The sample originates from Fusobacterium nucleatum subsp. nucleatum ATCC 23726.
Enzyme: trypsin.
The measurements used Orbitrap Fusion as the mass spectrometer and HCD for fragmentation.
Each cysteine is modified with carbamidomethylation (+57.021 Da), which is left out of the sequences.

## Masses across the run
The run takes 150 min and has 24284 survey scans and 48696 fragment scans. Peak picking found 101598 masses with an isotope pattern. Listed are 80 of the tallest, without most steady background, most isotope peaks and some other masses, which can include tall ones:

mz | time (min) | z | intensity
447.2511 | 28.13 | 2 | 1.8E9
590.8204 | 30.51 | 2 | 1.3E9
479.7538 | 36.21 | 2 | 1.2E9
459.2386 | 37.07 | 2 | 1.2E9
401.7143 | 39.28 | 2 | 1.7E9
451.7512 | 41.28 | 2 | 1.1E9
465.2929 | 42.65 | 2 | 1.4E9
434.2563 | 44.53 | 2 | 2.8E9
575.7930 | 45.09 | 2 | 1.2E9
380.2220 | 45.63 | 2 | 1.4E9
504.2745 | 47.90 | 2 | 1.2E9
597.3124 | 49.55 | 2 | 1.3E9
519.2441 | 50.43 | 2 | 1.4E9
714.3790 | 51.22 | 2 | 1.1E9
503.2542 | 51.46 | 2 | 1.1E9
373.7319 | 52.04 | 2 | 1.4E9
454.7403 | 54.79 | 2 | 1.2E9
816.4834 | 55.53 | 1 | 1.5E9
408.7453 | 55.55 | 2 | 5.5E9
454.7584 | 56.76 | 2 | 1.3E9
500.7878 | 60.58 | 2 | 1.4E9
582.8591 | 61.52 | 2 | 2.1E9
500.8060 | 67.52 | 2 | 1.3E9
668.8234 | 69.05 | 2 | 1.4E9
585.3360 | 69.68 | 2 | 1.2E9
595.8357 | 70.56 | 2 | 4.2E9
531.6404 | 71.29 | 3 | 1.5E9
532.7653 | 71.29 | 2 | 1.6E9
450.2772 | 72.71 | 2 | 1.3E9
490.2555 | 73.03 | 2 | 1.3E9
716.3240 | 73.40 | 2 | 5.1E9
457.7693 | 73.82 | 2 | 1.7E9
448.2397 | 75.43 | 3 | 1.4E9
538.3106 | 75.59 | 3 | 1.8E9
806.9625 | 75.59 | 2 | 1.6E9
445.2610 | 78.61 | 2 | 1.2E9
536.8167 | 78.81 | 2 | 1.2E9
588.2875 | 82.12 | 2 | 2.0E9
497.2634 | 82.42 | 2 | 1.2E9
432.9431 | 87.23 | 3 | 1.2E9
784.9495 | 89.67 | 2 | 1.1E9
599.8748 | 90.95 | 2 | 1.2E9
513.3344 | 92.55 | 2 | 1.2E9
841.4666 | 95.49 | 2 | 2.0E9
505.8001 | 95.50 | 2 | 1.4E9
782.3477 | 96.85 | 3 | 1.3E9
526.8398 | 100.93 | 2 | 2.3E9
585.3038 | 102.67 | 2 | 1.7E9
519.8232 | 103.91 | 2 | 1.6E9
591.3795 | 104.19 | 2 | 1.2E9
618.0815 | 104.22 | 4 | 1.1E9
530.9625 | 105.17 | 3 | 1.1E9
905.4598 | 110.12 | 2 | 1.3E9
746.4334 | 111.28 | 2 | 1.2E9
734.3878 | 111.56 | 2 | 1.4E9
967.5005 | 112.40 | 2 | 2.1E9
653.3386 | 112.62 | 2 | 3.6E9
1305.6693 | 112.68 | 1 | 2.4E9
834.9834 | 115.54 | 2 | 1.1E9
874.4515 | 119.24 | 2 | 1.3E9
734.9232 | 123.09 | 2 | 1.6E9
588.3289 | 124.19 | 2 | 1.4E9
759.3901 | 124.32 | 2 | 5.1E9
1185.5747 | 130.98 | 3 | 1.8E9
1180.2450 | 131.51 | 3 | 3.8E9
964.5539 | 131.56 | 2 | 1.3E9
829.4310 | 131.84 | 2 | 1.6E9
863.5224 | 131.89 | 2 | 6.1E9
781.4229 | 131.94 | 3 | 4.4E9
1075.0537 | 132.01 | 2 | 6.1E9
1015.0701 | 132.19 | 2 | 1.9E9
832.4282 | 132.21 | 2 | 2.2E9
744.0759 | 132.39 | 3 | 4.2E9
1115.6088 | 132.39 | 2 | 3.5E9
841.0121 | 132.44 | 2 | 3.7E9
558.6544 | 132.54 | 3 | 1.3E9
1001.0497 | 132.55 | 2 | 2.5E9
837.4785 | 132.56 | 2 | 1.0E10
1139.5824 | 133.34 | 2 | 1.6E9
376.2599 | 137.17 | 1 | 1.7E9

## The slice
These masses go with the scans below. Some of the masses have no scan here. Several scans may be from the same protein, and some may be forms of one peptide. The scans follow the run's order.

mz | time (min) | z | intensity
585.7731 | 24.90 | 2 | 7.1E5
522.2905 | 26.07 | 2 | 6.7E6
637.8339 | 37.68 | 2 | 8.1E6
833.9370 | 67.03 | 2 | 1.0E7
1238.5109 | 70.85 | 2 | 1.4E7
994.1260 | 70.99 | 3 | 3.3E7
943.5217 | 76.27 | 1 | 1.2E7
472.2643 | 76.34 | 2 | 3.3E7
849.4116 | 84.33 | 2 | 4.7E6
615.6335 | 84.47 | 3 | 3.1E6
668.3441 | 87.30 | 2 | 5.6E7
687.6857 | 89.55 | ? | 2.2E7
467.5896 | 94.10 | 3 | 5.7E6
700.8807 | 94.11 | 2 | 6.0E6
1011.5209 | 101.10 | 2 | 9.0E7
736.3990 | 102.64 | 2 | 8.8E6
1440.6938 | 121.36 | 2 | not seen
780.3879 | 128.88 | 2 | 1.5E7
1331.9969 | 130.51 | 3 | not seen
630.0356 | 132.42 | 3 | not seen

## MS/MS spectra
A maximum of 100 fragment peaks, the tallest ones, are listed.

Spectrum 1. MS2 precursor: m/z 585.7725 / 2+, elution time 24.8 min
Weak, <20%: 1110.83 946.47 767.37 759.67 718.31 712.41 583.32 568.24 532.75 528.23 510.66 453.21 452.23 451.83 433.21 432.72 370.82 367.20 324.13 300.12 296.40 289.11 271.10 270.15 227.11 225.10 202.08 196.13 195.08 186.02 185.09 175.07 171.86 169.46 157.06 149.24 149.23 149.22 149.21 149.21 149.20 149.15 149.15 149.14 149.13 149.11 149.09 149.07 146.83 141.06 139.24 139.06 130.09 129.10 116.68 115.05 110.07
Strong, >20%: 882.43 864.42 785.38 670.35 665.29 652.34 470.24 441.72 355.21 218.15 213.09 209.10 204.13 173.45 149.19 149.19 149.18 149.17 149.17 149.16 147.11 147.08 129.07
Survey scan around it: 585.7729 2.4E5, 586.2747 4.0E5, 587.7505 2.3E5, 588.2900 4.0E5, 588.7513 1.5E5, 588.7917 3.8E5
Best match: SSNPDSLN[+0.9840]HAK
Match probability: 99%
From: NH(3)-dependent NAD(+) synthetase (nadE, Q8REA7)
Ions assigned:
* 110.07 = immonium H
* 129.10 = y1-H2O
* 130.09 = y1-NH3
* 147.08 = a2
* 147.11 = y1
* 157.06 = b2-H2O
* 175.07 = b2
* 185.09 = PD-CO internal
* 202.08 = SN internal
* 209.10 = HA internal
* 213.09 = PD internal
* 218.15 = y2
* 271.10 = b3-H2O
* 289.11 = b3
* 300.12 = PDS internal
* 324.13 = N[+0.9840]HA internal
* 355.21 = y3
* 432.72 = y8-H2O++
* 433.21 = y8-H2O++ M+1
* 441.72 = y8++
* 452.23 = y4-H2O
* 453.21 = y4-NH3
* 470.24 = y4
* 528.23 = PDSLN[+0.9840] internal
* 583.32 = y5
* 652.34 = y6-H2O
* 665.29 = PDSLN[+0.9840]H internal
* 670.35 = y6
* 767.37 = y7-H2O
* 785.38 = y7
* 864.42 = y8-H2O
* 882.43 = y8

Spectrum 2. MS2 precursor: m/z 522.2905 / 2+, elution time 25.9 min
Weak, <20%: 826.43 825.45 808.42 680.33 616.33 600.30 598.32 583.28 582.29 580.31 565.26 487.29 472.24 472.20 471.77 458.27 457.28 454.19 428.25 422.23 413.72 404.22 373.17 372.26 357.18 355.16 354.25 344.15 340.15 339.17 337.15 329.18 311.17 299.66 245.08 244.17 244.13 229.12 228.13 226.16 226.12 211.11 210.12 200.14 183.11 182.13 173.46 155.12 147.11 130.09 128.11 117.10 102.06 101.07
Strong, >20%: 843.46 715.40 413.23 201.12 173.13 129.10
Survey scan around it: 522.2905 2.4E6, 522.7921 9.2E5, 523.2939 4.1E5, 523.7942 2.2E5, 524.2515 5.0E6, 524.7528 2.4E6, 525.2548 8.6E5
Best match: TVQVEDKPK
Match probability: 99%
From: TonB family domain protein (tonB2, D5RCU5)
Ions assigned:
* 101.07 = immonium Q
* 102.06 = immonium E
* 129.10 = y1-H2O
* 130.09 = y1-NH3
* 147.11 = y1
* 173.13 = a2
* 183.11 = b2-H2O
* 200.14 = VQ-CO internal
* 201.12 = b2
* 211.11 = VE-H2O internal
* 226.16 = y2-H2O
* 228.13 = VQ internal
* 229.12 = VE internal
* 244.13 = DK internal
* 244.17 = y2
* 245.08 = ED internal
* 299.66 = y5-H2O++
* 311.17 = b3-H2O
* 329.18 = b3
* 339.17 = QVE-H2O internal
* 344.15 = VED internal
* 354.25 = y3-H2O
* 355.16 = EDK-H2O internal
* 357.18 = QVE internal
* 372.26 = y3
* 373.17 = EDK internal
* 413.23 = y7-H2O++
* 413.72 = y7-NH3++
* 422.23 = y7++
* 428.25 = b4
* 471.77 = y8++
* 472.20 = QVED internal
* 472.24 = VEDK internal
* 487.29 = y4
* 598.32 = y5-H2O
* 616.33 = y5
* 715.40 = y6
* 825.45 = y7-H2O
* 826.43 = y7-NH3
* 843.46 = y7

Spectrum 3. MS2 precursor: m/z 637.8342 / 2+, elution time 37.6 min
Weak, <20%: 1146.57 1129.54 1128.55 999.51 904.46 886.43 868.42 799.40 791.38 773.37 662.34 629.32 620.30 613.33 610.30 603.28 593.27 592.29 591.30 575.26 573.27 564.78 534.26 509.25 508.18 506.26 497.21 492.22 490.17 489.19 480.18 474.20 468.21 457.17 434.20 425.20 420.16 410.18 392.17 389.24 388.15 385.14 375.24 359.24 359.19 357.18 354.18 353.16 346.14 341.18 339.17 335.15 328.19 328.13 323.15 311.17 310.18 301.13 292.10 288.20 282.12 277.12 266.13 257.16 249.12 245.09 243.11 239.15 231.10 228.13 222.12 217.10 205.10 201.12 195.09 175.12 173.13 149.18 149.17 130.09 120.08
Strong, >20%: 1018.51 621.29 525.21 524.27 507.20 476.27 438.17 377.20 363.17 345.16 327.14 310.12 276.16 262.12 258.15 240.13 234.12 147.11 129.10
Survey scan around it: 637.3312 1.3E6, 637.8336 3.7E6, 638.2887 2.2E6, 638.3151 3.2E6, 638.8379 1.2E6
Best match: KQNLEADSIEK
Match probability: 99%
From: TonB family domain protein (tonB2, D5RCU5)
Ions assigned:
* 129.10 = y1-H2O
* 130.09 = y1-NH3
* 147.11 = y1
* 239.15 = b2-H2O
* 240.13 = b2-NH3
* 257.16 = b2
* 258.15 = y2-H2O
* 276.16 = y2
* 339.17 = NLE-H2O internal
* 354.18 = b3-NH3
* 357.18 = NLE internal
* 389.24 = y3
* 476.27 = y4
* 564.78 = b10++
* 591.30 = y5
* 613.33 = b5
* 629.32 = parent-NH3++
* 662.34 = y6
* 773.37 = y7-H2O
* 791.38 = y7
* 799.40 = b7
* 868.42 = b8-H2O
* 886.43 = b8
* 904.46 = y8
* 999.51 = b9
* 1018.51 = y9
* 1128.55 = b10
* 1129.54 = y10-NH3
* 1146.57 = y10

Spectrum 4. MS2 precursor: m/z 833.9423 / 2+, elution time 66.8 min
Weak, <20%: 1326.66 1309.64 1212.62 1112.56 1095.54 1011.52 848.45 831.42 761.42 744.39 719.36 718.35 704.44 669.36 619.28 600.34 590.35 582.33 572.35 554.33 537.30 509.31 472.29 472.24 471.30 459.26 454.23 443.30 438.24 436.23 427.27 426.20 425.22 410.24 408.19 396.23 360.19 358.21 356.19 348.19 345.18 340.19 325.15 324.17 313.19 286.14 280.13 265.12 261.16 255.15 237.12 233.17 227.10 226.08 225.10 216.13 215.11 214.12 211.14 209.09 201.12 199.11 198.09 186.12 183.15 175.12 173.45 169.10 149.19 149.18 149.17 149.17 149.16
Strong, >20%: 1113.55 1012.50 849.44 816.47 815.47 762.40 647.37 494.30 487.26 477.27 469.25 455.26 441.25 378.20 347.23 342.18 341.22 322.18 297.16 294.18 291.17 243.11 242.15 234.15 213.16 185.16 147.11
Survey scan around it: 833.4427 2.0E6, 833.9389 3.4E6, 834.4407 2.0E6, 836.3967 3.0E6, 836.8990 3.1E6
Best match: VLQNVTYSN[+0.9840]GLVSGSK
Match probability: 90%
From: TonB family domain protein (tonB2, D5RCU5)
Ions assigned:
* 147.11 = y1
* 185.16 = a2
* 186.12 = NV-CO internal
* 201.12 = VT internal
* 213.16 = b2
* 214.12 = NV internal
* 215.11 = QN-CO internal
* 216.13 = y2-H2O
* 234.15 = y2
* 237.12 = TY-CO internal
* 242.15 = LQ internal
* 243.11 = QN internal
* 265.12 = TY internal
* 286.14 = N[+0.9840]GL internal
* 291.17 = y3
* 341.22 = b3
* 342.18 = QNV internal
* 356.19 = LQN internal
* 360.19 = y4-H2O
* 378.20 = y4
* 425.22 = y9++
* 427.27 = a4
* 438.24 = b4-NH3
* 455.26 = b4
* 459.26 = y5-H2O
* 477.27 = y5
* 537.30 = b5-NH3
* 554.33 = b5
* 572.35 = y6-H2O
* 590.35 = y6
* 647.37 = y7
* 719.36 = y14-NH3++
* 744.39 = y8-H2O
* 762.40 = y8
* 831.42 = y9-H2O
* 849.44 = y9
* 1012.50 = y10
* 1095.54 = y11-H2O
* 1113.55 = y11
* 1212.62 = y12
* 1309.64 = y13-NH3
* 1326.66 = y13

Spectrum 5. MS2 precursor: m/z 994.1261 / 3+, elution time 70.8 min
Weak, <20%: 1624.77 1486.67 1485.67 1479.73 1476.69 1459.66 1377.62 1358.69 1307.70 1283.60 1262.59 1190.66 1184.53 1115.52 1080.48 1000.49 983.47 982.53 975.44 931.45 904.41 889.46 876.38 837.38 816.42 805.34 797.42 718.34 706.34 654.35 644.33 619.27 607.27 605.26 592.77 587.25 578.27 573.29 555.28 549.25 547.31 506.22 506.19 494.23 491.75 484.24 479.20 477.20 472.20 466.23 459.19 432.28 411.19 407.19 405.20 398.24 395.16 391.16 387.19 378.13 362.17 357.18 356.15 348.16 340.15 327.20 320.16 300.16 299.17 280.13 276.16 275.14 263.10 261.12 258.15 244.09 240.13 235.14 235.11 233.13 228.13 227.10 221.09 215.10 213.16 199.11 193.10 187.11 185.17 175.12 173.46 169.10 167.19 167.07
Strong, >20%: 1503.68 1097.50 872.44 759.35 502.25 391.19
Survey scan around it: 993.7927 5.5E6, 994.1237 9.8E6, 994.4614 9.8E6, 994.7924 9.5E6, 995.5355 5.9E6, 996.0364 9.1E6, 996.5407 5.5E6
Best match: unknown

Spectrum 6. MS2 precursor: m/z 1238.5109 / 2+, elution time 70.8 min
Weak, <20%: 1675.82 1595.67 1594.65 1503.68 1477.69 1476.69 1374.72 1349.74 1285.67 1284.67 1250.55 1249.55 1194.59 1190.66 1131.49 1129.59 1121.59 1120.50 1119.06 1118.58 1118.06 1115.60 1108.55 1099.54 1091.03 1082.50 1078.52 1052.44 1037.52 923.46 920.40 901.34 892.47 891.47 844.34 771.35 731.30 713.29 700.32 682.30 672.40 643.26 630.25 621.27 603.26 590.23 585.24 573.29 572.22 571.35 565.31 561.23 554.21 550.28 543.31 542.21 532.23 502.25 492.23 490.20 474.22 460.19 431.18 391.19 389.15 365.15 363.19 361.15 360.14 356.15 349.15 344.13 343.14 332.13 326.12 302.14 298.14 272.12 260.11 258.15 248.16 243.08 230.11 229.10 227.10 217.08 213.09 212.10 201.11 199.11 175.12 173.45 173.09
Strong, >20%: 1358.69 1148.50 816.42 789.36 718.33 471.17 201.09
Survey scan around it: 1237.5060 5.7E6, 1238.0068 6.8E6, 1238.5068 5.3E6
Best match: no confident match
Part of the spectrum fits: AEMQTSTMSEETPMMAPEEDTK [z=2] - b2 201.09, y2 248.16, b3 332.13, y3 363.19, b4 460.19, y4 492.23, b5 561.23, y5 621.27, y6 718.33, y7 789.36, y8 920.40, y10 1148.50, y11 1249.55, y14 1594.65

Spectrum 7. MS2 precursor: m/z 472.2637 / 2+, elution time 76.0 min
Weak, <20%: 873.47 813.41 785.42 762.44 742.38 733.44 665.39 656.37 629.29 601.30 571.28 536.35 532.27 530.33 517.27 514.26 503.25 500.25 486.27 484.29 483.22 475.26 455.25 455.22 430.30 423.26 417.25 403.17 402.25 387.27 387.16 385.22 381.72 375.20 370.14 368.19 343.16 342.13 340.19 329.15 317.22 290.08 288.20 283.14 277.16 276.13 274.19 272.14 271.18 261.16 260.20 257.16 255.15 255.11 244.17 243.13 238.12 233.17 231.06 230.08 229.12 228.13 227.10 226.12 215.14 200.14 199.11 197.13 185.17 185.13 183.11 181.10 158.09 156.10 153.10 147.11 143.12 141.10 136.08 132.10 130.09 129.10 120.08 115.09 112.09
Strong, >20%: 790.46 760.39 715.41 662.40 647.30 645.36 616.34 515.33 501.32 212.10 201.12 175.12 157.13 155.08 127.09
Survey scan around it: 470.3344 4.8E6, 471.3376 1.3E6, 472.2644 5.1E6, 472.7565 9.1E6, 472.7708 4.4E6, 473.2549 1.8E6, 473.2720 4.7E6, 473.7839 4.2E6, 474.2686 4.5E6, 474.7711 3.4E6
Best match: DLVDNIVR
Match probability: 99%
From: NH(3)-dependent NAD(+) synthetase (nadE, Q8REA7)
Ions assigned:
* 112.09 = immonium R-NH3
* 158.09 = y1-NH3
* 175.12 = y1
* 201.12 = a2
* 229.12 = b2
* 257.16 = y2-NH3
* 274.19 = y2
* 387.27 = y3
* 484.29 = y4-NH3
* 501.32 = y4
* 616.34 = y5
* 715.41 = y6
Likely co-fragmented peptide: GPGAFINIR [z=2] - b2 155.08, b3 212.10, b4 283.14, y2 288.20, y3 402.25, y4 515.33, y5 662.40, y6 733.44, y7 790.46

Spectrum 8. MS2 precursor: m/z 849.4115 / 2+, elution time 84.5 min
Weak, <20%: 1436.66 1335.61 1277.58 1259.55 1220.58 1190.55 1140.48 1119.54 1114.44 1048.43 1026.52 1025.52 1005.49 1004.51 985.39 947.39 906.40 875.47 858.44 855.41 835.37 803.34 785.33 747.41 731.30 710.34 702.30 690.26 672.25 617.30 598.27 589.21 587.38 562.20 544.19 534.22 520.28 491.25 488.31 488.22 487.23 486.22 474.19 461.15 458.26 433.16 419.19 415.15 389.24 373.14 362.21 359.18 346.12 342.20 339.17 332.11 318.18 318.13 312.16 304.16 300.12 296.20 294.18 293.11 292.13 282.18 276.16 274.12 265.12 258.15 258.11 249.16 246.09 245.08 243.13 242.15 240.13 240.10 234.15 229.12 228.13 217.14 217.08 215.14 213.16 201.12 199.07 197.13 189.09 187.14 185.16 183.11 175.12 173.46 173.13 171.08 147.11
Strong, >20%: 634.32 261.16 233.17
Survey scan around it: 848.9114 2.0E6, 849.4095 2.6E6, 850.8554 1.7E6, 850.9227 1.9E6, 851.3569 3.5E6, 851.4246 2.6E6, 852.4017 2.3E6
Best match: not identified
Part of the spectrum fits: FITDTDEQINMIEK [z=2] - y1 147.11, b2 261.16, y2 276.16, b3 362.21, y3 389.24, y4 520.28, y5 634.32, y6 747.41, y7 875.47, y8 1004.51, y9 1119.54, y10 1220.58, y11 1335.61, y12 1436.66

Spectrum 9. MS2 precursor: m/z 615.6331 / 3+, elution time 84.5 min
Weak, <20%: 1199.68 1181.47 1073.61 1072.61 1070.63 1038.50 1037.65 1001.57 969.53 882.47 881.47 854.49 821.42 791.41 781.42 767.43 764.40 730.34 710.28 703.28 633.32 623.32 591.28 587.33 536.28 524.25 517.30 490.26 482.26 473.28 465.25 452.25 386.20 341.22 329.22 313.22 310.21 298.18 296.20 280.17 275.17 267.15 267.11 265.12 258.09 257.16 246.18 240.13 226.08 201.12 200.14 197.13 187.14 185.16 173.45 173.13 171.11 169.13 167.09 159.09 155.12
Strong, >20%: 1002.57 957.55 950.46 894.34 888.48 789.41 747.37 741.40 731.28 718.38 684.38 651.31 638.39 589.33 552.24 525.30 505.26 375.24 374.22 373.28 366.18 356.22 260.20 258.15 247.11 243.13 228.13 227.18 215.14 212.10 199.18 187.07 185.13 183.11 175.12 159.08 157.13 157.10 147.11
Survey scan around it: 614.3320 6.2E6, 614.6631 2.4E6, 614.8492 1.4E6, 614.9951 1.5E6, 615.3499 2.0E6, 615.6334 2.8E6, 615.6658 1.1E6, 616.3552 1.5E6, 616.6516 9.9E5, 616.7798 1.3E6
Best match: DAVEHVLGEFNQTEQK with an M+1 precursor
Match probability: 99%
From: Peptidyl-tRNA hydrolase (pth, Q8RIJ5)
Ions assigned:
* 147.11 = y1
* 159.08 = a2
* 187.07 = b2
* 257.16 = y2-H2O
* 258.15 = a3
* 275.17 = y2
* 386.20 = y3-H2O
* 505.26 = y4
* 524.25 = a5
* 552.24 = b5
* 623.32 = a6
* 633.32 = y5
* 651.31 = b6
* 730.34 = y6-NH3
* 747.37 = y6
* 764.40 = b7
* 821.42 = b8
* 950.46 = b9

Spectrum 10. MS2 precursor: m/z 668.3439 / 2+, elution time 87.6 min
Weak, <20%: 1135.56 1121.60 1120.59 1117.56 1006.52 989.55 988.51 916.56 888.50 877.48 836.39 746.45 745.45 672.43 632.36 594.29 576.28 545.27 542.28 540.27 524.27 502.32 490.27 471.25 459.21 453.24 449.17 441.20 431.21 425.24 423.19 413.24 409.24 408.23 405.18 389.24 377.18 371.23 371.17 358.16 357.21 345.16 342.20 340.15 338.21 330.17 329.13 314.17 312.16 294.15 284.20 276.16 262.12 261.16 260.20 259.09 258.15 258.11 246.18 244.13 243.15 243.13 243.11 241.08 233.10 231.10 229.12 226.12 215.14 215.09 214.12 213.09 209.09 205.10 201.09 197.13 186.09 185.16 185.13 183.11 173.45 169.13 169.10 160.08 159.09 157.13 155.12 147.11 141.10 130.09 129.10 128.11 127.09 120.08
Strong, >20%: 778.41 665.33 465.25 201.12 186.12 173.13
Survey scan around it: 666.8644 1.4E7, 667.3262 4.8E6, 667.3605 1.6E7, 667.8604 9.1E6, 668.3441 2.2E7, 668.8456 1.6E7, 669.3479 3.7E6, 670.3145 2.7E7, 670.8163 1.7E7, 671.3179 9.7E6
Best match: TVEEVLAEGFNK
Match probability: 99%
From: NH(3)-dependent NAD(+) synthetase (nadE, Q8REA7)
Ions assigned:
* 120.08 = immonium F
* 129.10 = y1-H2O
* 130.09 = y1-NH3
* 147.11 = y1
* 157.13 = LA-CO internal
* 173.13 = a2
* 183.11 = b2-H2O
* 185.13 = LA internal
* 201.09 = AE internal
* 201.12 = b2
* 229.12 = VE internal
* 231.10 = EE-CO internal
* 241.08 = EE-H2O internal
* 243.15 = y2-H2O
* 244.13 = y2-NH3
* 258.11 = AEG internal
* 259.09 = EE internal
* 261.16 = y2
* 262.12 = FN internal
* 284.20 = VLA internal
* 312.16 = b3-H2O
* 314.17 = LAE internal
* 330.17 = b3
* 340.15 = VEE-H2O internal
* 342.20 = EVL internal
* 358.16 = VEE internal
* 405.18 = AEGF internal
* 408.23 = y3
* 413.24 = EVLA internal
* 431.21 = a4
* 441.20 = b4-H2O
* 459.21 = b4
* 465.25 = y4
* 471.25 = EEVL internal
* 540.27 = b5-H2O
* 576.28 = y5-H2O
* 594.29 = y5
* 665.33 = y6
* 778.41 = y7
* 877.48 = y8
* 988.51 = y9-H2O
* 1006.52 = y9
* 1117.56 = y10-H2O
* 1135.56 = y10
Likely co-fragmented peptide: NVMTSEGILELK [z=2] - b2 214.12, y2 260.20, b3 345.16, y3 389.24, y4 502.32, y6 672.43, y8 888.50, y9 989.55, y10 1120.59

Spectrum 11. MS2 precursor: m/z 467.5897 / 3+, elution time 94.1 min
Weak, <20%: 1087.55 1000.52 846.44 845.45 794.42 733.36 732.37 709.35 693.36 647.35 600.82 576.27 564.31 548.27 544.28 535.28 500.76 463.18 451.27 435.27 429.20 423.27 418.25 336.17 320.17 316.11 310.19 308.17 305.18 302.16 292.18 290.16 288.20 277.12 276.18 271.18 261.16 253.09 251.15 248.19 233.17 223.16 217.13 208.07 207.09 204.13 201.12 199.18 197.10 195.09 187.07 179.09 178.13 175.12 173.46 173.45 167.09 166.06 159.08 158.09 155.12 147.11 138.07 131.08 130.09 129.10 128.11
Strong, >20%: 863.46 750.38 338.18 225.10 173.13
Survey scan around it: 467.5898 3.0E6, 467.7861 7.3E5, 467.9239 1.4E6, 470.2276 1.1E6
Best match: SIISHIGEEFIR
Match probability: 99%
From: Peptidyl-tRNA hydrolase (pth, Q8RIJ5)
Ions assigned:
* 158.09 = y1-NH3
* 159.08 = GE-CO internal
* 173.13 = a2
* 175.12 = y1
* 187.07 = GE internal
* 197.10 = SH-CO internal
* 201.12 = b2
* 207.09 = SH-H2O internal
* 223.16 = HI-CO internal
* 225.10 = SH internal
* 233.17 = FI-CO internal
* 251.15 = HI internal
* 261.16 = FI internal
* 271.18 = y2-NH3
* 277.12 = EF internal
* 288.20 = y2
* 308.17 = HIG internal
* 316.11 = GEE internal
* 320.17 = ISH-H2O internal
* 338.18 = ISH internal
* 418.25 = y3-NH3
* 429.20 = IGEE internal
* 435.27 = y3
* 451.27 = IISH internal
* 463.18 = GEEF internal
* 500.76 = y8++
* 535.28 = y9-H2O++
* 544.28 = y9++
* 548.27 = b10-H2O++
* 564.31 = y4
* 600.82 = y10++
* 693.36 = y5
* 732.37 = y6-H2O
* 750.38 = y6
* 845.45 = y7-H2O
* 846.44 = y7-NH3
* 863.46 = y7
* 1000.52 = y8
* 1087.55 = y9

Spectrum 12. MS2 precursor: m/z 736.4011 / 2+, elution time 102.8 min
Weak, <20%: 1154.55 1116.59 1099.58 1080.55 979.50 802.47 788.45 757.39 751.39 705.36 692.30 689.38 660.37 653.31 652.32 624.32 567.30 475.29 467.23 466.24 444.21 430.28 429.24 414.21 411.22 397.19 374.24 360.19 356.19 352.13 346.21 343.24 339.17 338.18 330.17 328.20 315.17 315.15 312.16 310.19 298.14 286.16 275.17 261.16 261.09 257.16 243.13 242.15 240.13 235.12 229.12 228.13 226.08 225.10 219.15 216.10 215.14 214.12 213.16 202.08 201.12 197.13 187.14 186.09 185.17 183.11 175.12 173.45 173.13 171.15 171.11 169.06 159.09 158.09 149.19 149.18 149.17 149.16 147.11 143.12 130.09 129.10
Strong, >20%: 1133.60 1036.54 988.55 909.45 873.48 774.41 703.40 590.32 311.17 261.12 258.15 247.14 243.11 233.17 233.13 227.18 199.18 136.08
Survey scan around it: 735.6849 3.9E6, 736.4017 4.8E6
Best match: QGGIQWVIDTVQK
Match probability: 99%
From: Na+/H+ antiporter family protein (HMPREF0397_1189, D5RDA4)
Ions assigned:
* 129.10 = y1-H2O
* 130.09 = y1-NH3
* 147.11 = y1
* 158.09 = a2
* 159.09 = immonium W
* 169.06 = b2-NH3
* 186.09 = b2
* 225.10 = b3-H2O
* 226.08 = b3-NH3
* 228.13 = GGI internal
* 243.11 = b3
* 257.16 = y2-H2O
* 258.15 = y2-NH3
* 275.17 = y2
* 312.16 = IDT-H2O internal
* 328.20 = a4
* 330.17 = IDT internal
* 338.18 = b4-H2O
* 339.17 = b4-NH3
* 356.19 = b4
* 374.24 = y3
* 414.21 = QWV internal
* 429.24 = VIDT internal
* 444.21 = DTVQ internal
* 466.24 = b5-H2O
* 467.23 = b5-NH3
* 475.29 = y4
* 590.32 = y5
* 652.32 = b6-H2O
* 653.31 = b6-NH3
* 703.40 = y6
* 751.39 = b7-H2O
* 802.47 = y7
* 979.50 = b9-H2O
* 988.55 = y8
* 1080.55 = b10-H2O
* 1099.58 = y9-NH3
Likely co-fragmented peptide: LLIPYVNTEIAAR [z=2] - y1 175.12, b2 227.18, y4 430.28, y6 660.37, y7 774.41, y8 873.48, y9 1036.54, y10 1133.60

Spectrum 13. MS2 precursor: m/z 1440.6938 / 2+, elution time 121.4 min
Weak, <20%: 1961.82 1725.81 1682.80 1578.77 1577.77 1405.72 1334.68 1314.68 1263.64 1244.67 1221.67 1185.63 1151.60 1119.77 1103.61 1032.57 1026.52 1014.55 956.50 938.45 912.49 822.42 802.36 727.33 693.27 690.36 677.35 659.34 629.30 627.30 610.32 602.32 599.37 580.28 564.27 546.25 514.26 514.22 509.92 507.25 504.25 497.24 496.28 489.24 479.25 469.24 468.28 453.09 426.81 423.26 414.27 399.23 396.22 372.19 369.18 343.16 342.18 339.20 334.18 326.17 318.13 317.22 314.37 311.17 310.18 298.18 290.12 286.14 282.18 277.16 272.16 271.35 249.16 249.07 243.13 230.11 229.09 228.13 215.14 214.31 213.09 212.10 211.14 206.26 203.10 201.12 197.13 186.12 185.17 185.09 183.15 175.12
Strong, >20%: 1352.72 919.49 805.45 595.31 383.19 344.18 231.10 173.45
Best match: TEIYLGYSTQFGDAACALNPIGDLYK
Match probability: 99%
From: NH(3)-dependent NAD(+) synthetase (nadE, Q8REA7)
Ions assigned:
* 183.15 = PI-CO internal
* 203.10 = a2
* 211.14 = PI internal
* 212.10 = NP internal
* 213.09 = b2-H2O
* 215.14 = EI-CO internal
* 228.13 = LN internal
* 230.11 = TQ internal
* 231.10 = b2
* 243.13 = EI internal
* 249.16 = IY-CO internal
* 277.16 = IY internal
* 286.14 = IGD internal
* 310.18 = y2
* 326.17 = b3-H2O
* 334.18 = YLG internal
* 344.18 = b3
* 383.19 = PIGD internal
* 396.22 = ALNP internal
* 399.23 = IGDL internal
* 423.26 = y3
* 479.25 = a4
* 489.24 = b4-H2O
* 496.28 = PIGDL internal
* 497.24 = YLGY internal
* 507.25 = b4
* 595.31 = y5
* 602.32 = b5-H2O
* 659.34 = b6-H2O
* 677.35 = b6
* 805.45 = y7
* 919.49 = y8
* 1032.57 = y9
* 1103.61 = y10
* 1263.64 = y11
* 1334.68 = y12
* 1405.72 = y13
* 1577.77 = y15
* 1578.77 = y15 M+1

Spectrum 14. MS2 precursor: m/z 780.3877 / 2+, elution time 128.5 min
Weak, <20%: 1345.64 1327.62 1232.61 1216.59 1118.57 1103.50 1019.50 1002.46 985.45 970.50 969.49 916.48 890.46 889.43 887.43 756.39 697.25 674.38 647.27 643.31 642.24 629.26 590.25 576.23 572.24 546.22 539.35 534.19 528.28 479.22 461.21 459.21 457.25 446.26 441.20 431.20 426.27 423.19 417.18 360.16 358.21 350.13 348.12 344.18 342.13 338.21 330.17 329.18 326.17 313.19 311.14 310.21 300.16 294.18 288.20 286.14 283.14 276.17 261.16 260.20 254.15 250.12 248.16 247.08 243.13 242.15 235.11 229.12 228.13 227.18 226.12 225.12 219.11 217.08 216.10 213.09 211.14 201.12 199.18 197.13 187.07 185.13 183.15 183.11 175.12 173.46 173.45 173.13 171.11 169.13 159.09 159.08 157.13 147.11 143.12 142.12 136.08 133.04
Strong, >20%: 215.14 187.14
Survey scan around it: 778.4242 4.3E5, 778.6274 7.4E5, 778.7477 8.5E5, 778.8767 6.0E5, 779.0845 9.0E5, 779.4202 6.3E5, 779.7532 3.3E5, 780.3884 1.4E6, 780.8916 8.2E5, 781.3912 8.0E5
Best match: TIEITDMIDAYFK
Match probability: 99%
From: NH(3)-dependent NAD(+) synthetase (nadE, Q8REA7)
Ions assigned:
* 136.08 = immonium Y
* 147.11 = y1
* 159.08 = DA-CO internal
* 187.07 = DA internal
* 187.14 = a2
* 197.13 = b2-H2O
* 201.12 = ID-CO internal
* 215.14 = b2
* 217.08 = TD internal
* 225.12 = IE-H2O internal
* 229.12 = ID internal
* 235.11 = AY internal
* 243.13 = IE internal
* 247.08 = DM internal
* 276.17 = y2-H2O
* 283.14 = YF-CO internal
* 294.18 = y2
* 300.16 = IDA internal
* 311.14 = YF internal
* 326.17 = b3-H2O
* 330.17 = ITD internal
* 344.18 = b3
* 348.12 = TDM internal
* 350.13 = DAY internal
* 360.16 = DMI internal
* 431.20 = MIDA internal
* 457.25 = y3
* 459.21 = EITD internal
* 461.21 = ITDM internal
* 528.28 = y4
* 643.31 = y5
* 756.39 = y6
* 887.43 = y7
* 1002.46 = y8
* 1103.50 = y9
* 1216.59 = y10
* 1327.62 = y11-H2O
* 1345.64 = y11

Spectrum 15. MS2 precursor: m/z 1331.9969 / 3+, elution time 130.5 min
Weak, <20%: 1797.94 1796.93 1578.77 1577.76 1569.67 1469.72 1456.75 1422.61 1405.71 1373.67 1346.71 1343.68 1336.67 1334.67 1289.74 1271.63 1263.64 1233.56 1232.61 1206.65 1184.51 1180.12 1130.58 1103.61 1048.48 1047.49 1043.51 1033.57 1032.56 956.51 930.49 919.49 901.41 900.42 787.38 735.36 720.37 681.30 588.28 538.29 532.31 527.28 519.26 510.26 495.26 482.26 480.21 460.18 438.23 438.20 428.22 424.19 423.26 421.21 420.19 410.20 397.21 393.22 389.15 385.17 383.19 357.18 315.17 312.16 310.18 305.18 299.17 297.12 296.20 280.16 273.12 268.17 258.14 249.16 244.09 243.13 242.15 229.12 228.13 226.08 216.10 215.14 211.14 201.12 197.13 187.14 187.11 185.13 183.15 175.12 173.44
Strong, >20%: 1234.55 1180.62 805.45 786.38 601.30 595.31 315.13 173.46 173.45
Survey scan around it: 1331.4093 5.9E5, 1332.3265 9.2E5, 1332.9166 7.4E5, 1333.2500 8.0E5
Best match: ENALVVGTSNKTEIYLGYSTQFGDAACALNPIGDLYK with an M+1 precursor
Match probability: 98%
From: NH(3)-dependent NAD(+) synthetase (nadE, Q8REA7)
Ions assigned:
* 216.10 = a2
* 226.08 = b2-H2O
* 244.09 = b2
* 258.14 = VGT internal
* 268.17 = PIG internal
* 297.12 = b3-H2O
* 299.17 = NAL internal
* 310.18 = y2
* 315.13 = b3
* 383.19 = PIGD internal
* 410.20 = b4-H2O
* 421.21 = LGYS internal
* 423.26 = y3
* 428.22 = b4
* 480.21 = YSTQ internal
* 510.26 = b5-NH3
* 527.28 = b5
* 538.29 = y4
* 595.31 = y5
* 720.37 = b14-NH3++
* 805.45 = y7
* 919.49 = y8
* 1103.61 = y10
* 1263.64 = y11
* 1334.67 = y12
* 1343.68 = b13
* 1405.71 = y13
* 1456.75 = b14
* 1577.76 = y15
* 1578.77 = y15 M+1

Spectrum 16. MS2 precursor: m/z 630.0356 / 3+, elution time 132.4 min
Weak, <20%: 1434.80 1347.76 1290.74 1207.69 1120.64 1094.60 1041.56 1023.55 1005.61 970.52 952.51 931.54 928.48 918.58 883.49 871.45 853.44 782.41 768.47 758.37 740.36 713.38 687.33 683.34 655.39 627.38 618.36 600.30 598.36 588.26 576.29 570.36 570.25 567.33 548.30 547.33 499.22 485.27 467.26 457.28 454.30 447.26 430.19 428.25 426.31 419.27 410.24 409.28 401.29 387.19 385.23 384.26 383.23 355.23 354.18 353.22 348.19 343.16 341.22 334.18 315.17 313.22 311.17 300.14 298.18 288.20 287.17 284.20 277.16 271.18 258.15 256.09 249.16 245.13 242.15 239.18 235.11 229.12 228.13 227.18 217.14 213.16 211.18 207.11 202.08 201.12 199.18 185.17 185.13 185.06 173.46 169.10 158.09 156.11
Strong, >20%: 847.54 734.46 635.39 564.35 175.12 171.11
Best match: AVLGLSGGIDSALVAYLLR
Match probability: 99%
From: NH(3)-dependent NAD(+) synthetase (nadE, Q8REA7)
Ions assigned:
* 158.09 = y1-NH3
* 171.11 = b2
* 175.12 = y1
* 185.13 = AL internal
* 185.17 = VL-CO internal
* 199.18 = LL-CO internal
* 201.12 = LS internal
* 202.08 = SGG internal
* 207.11 = AY-CO internal
* 213.16 = VL internal
* 227.18 = LL internal
* 228.13 = GGI internal
* 229.12 = ID internal
* 235.11 = AY internal
* 249.16 = YL-CO internal
* 258.15 = GLS internal
* 271.18 = y2-NH3
* 277.16 = YL internal
* 284.20 = b3
* 288.20 = y2
* 313.22 = a4
* 315.17 = GLSG internal
* 334.18 = VAY internal
* 341.22 = b4
* 343.16 = GGID internal
* 348.19 = AYL internal
* 355.23 = ALVA internal
* 384.26 = y3-NH3
* 387.19 = IDSA internal
* 401.29 = y3
* 426.31 = a5
* 447.26 = LVAY internal
* 454.30 = b5
* 547.33 = y4-NH3
* 564.35 = y4
* 570.36 = a7
* 598.36 = b7
* 618.36 = y5-NH3
* 635.39 = y5
* 734.46 = y6
* 847.54 = y7
* 883.49 = b10
* 918.58 = y8
* 952.51 = b11-H2O
* 970.52 = b11
* 1005.61 = y9
* 1023.55 = b12-H2O
* 1041.56 = b12
* 1120.64 = y10
* 1290.74 = y12
* 1347.76 = y13
* 1434.80 = y14

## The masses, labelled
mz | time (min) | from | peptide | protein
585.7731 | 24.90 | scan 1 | SSNPDSLN[+0.9840]HAK | nadE
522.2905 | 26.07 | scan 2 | TVQVEDKPK | tonB2
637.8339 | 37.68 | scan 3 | KQNLEADSIEK | tonB2
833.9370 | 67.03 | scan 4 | VLQNVTYSN[+0.9840]GLVSGSK | tonB2
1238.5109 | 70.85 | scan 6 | unknown | -
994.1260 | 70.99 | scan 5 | unknown | -
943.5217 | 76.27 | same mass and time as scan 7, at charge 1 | DLVDNIVR | nadE
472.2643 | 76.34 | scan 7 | DLVDNIVR | nadE
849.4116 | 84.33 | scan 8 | unknown | -
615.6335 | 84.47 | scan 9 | DAVEHVLGEFNQTEQK with an M+1 precursor | pth
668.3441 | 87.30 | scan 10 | TVEEVLAEGFNK | nadE
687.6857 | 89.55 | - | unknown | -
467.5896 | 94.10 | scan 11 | SIISHIGEEFIR | pth
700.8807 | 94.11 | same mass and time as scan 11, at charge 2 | SIISHIGEEFIR | pth
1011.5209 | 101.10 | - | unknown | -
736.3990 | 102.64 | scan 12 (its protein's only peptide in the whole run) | QGGIQWVIDTVQK | Na+/H+ antiporter family protein (D5RDA4) (rests on one peptide)
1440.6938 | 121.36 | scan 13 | TEIYLGYSTQFGDAACALNPIGDLYK | nadE
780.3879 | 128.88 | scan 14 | TIEITDMIDAYFK | nadE
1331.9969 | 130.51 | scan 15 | ENALVVGTSNKTEIYLGYSTQFGDAACALNPIGDLYK with an M+1 precursor | nadE
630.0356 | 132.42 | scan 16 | AVLGLSGGIDSALVAYLLR | nadE

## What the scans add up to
- Scans 1, 7, 10, 13, 14, 15 and 16: 7 peptides of NH(3)-dependent NAD(+) synthetase (nadE, Q8REA7). These scans cover residues 31-49, 66-76, 88-100, 129-165 and 220-239 of its 258 residues.
- Scans 2, 3 and 4: 3 peptides of TonB family domain protein (tonB2, D5RCU5). These scans cover residues 65-75, 104-112 and 156-171 of its 266 residues.
- Scans 9 and 11: 2 peptides of Peptidyl-tRNA hydrolase (pth, Q8RIJ5). These scans cover residues 117-128 and 139-154 of its 191 residues.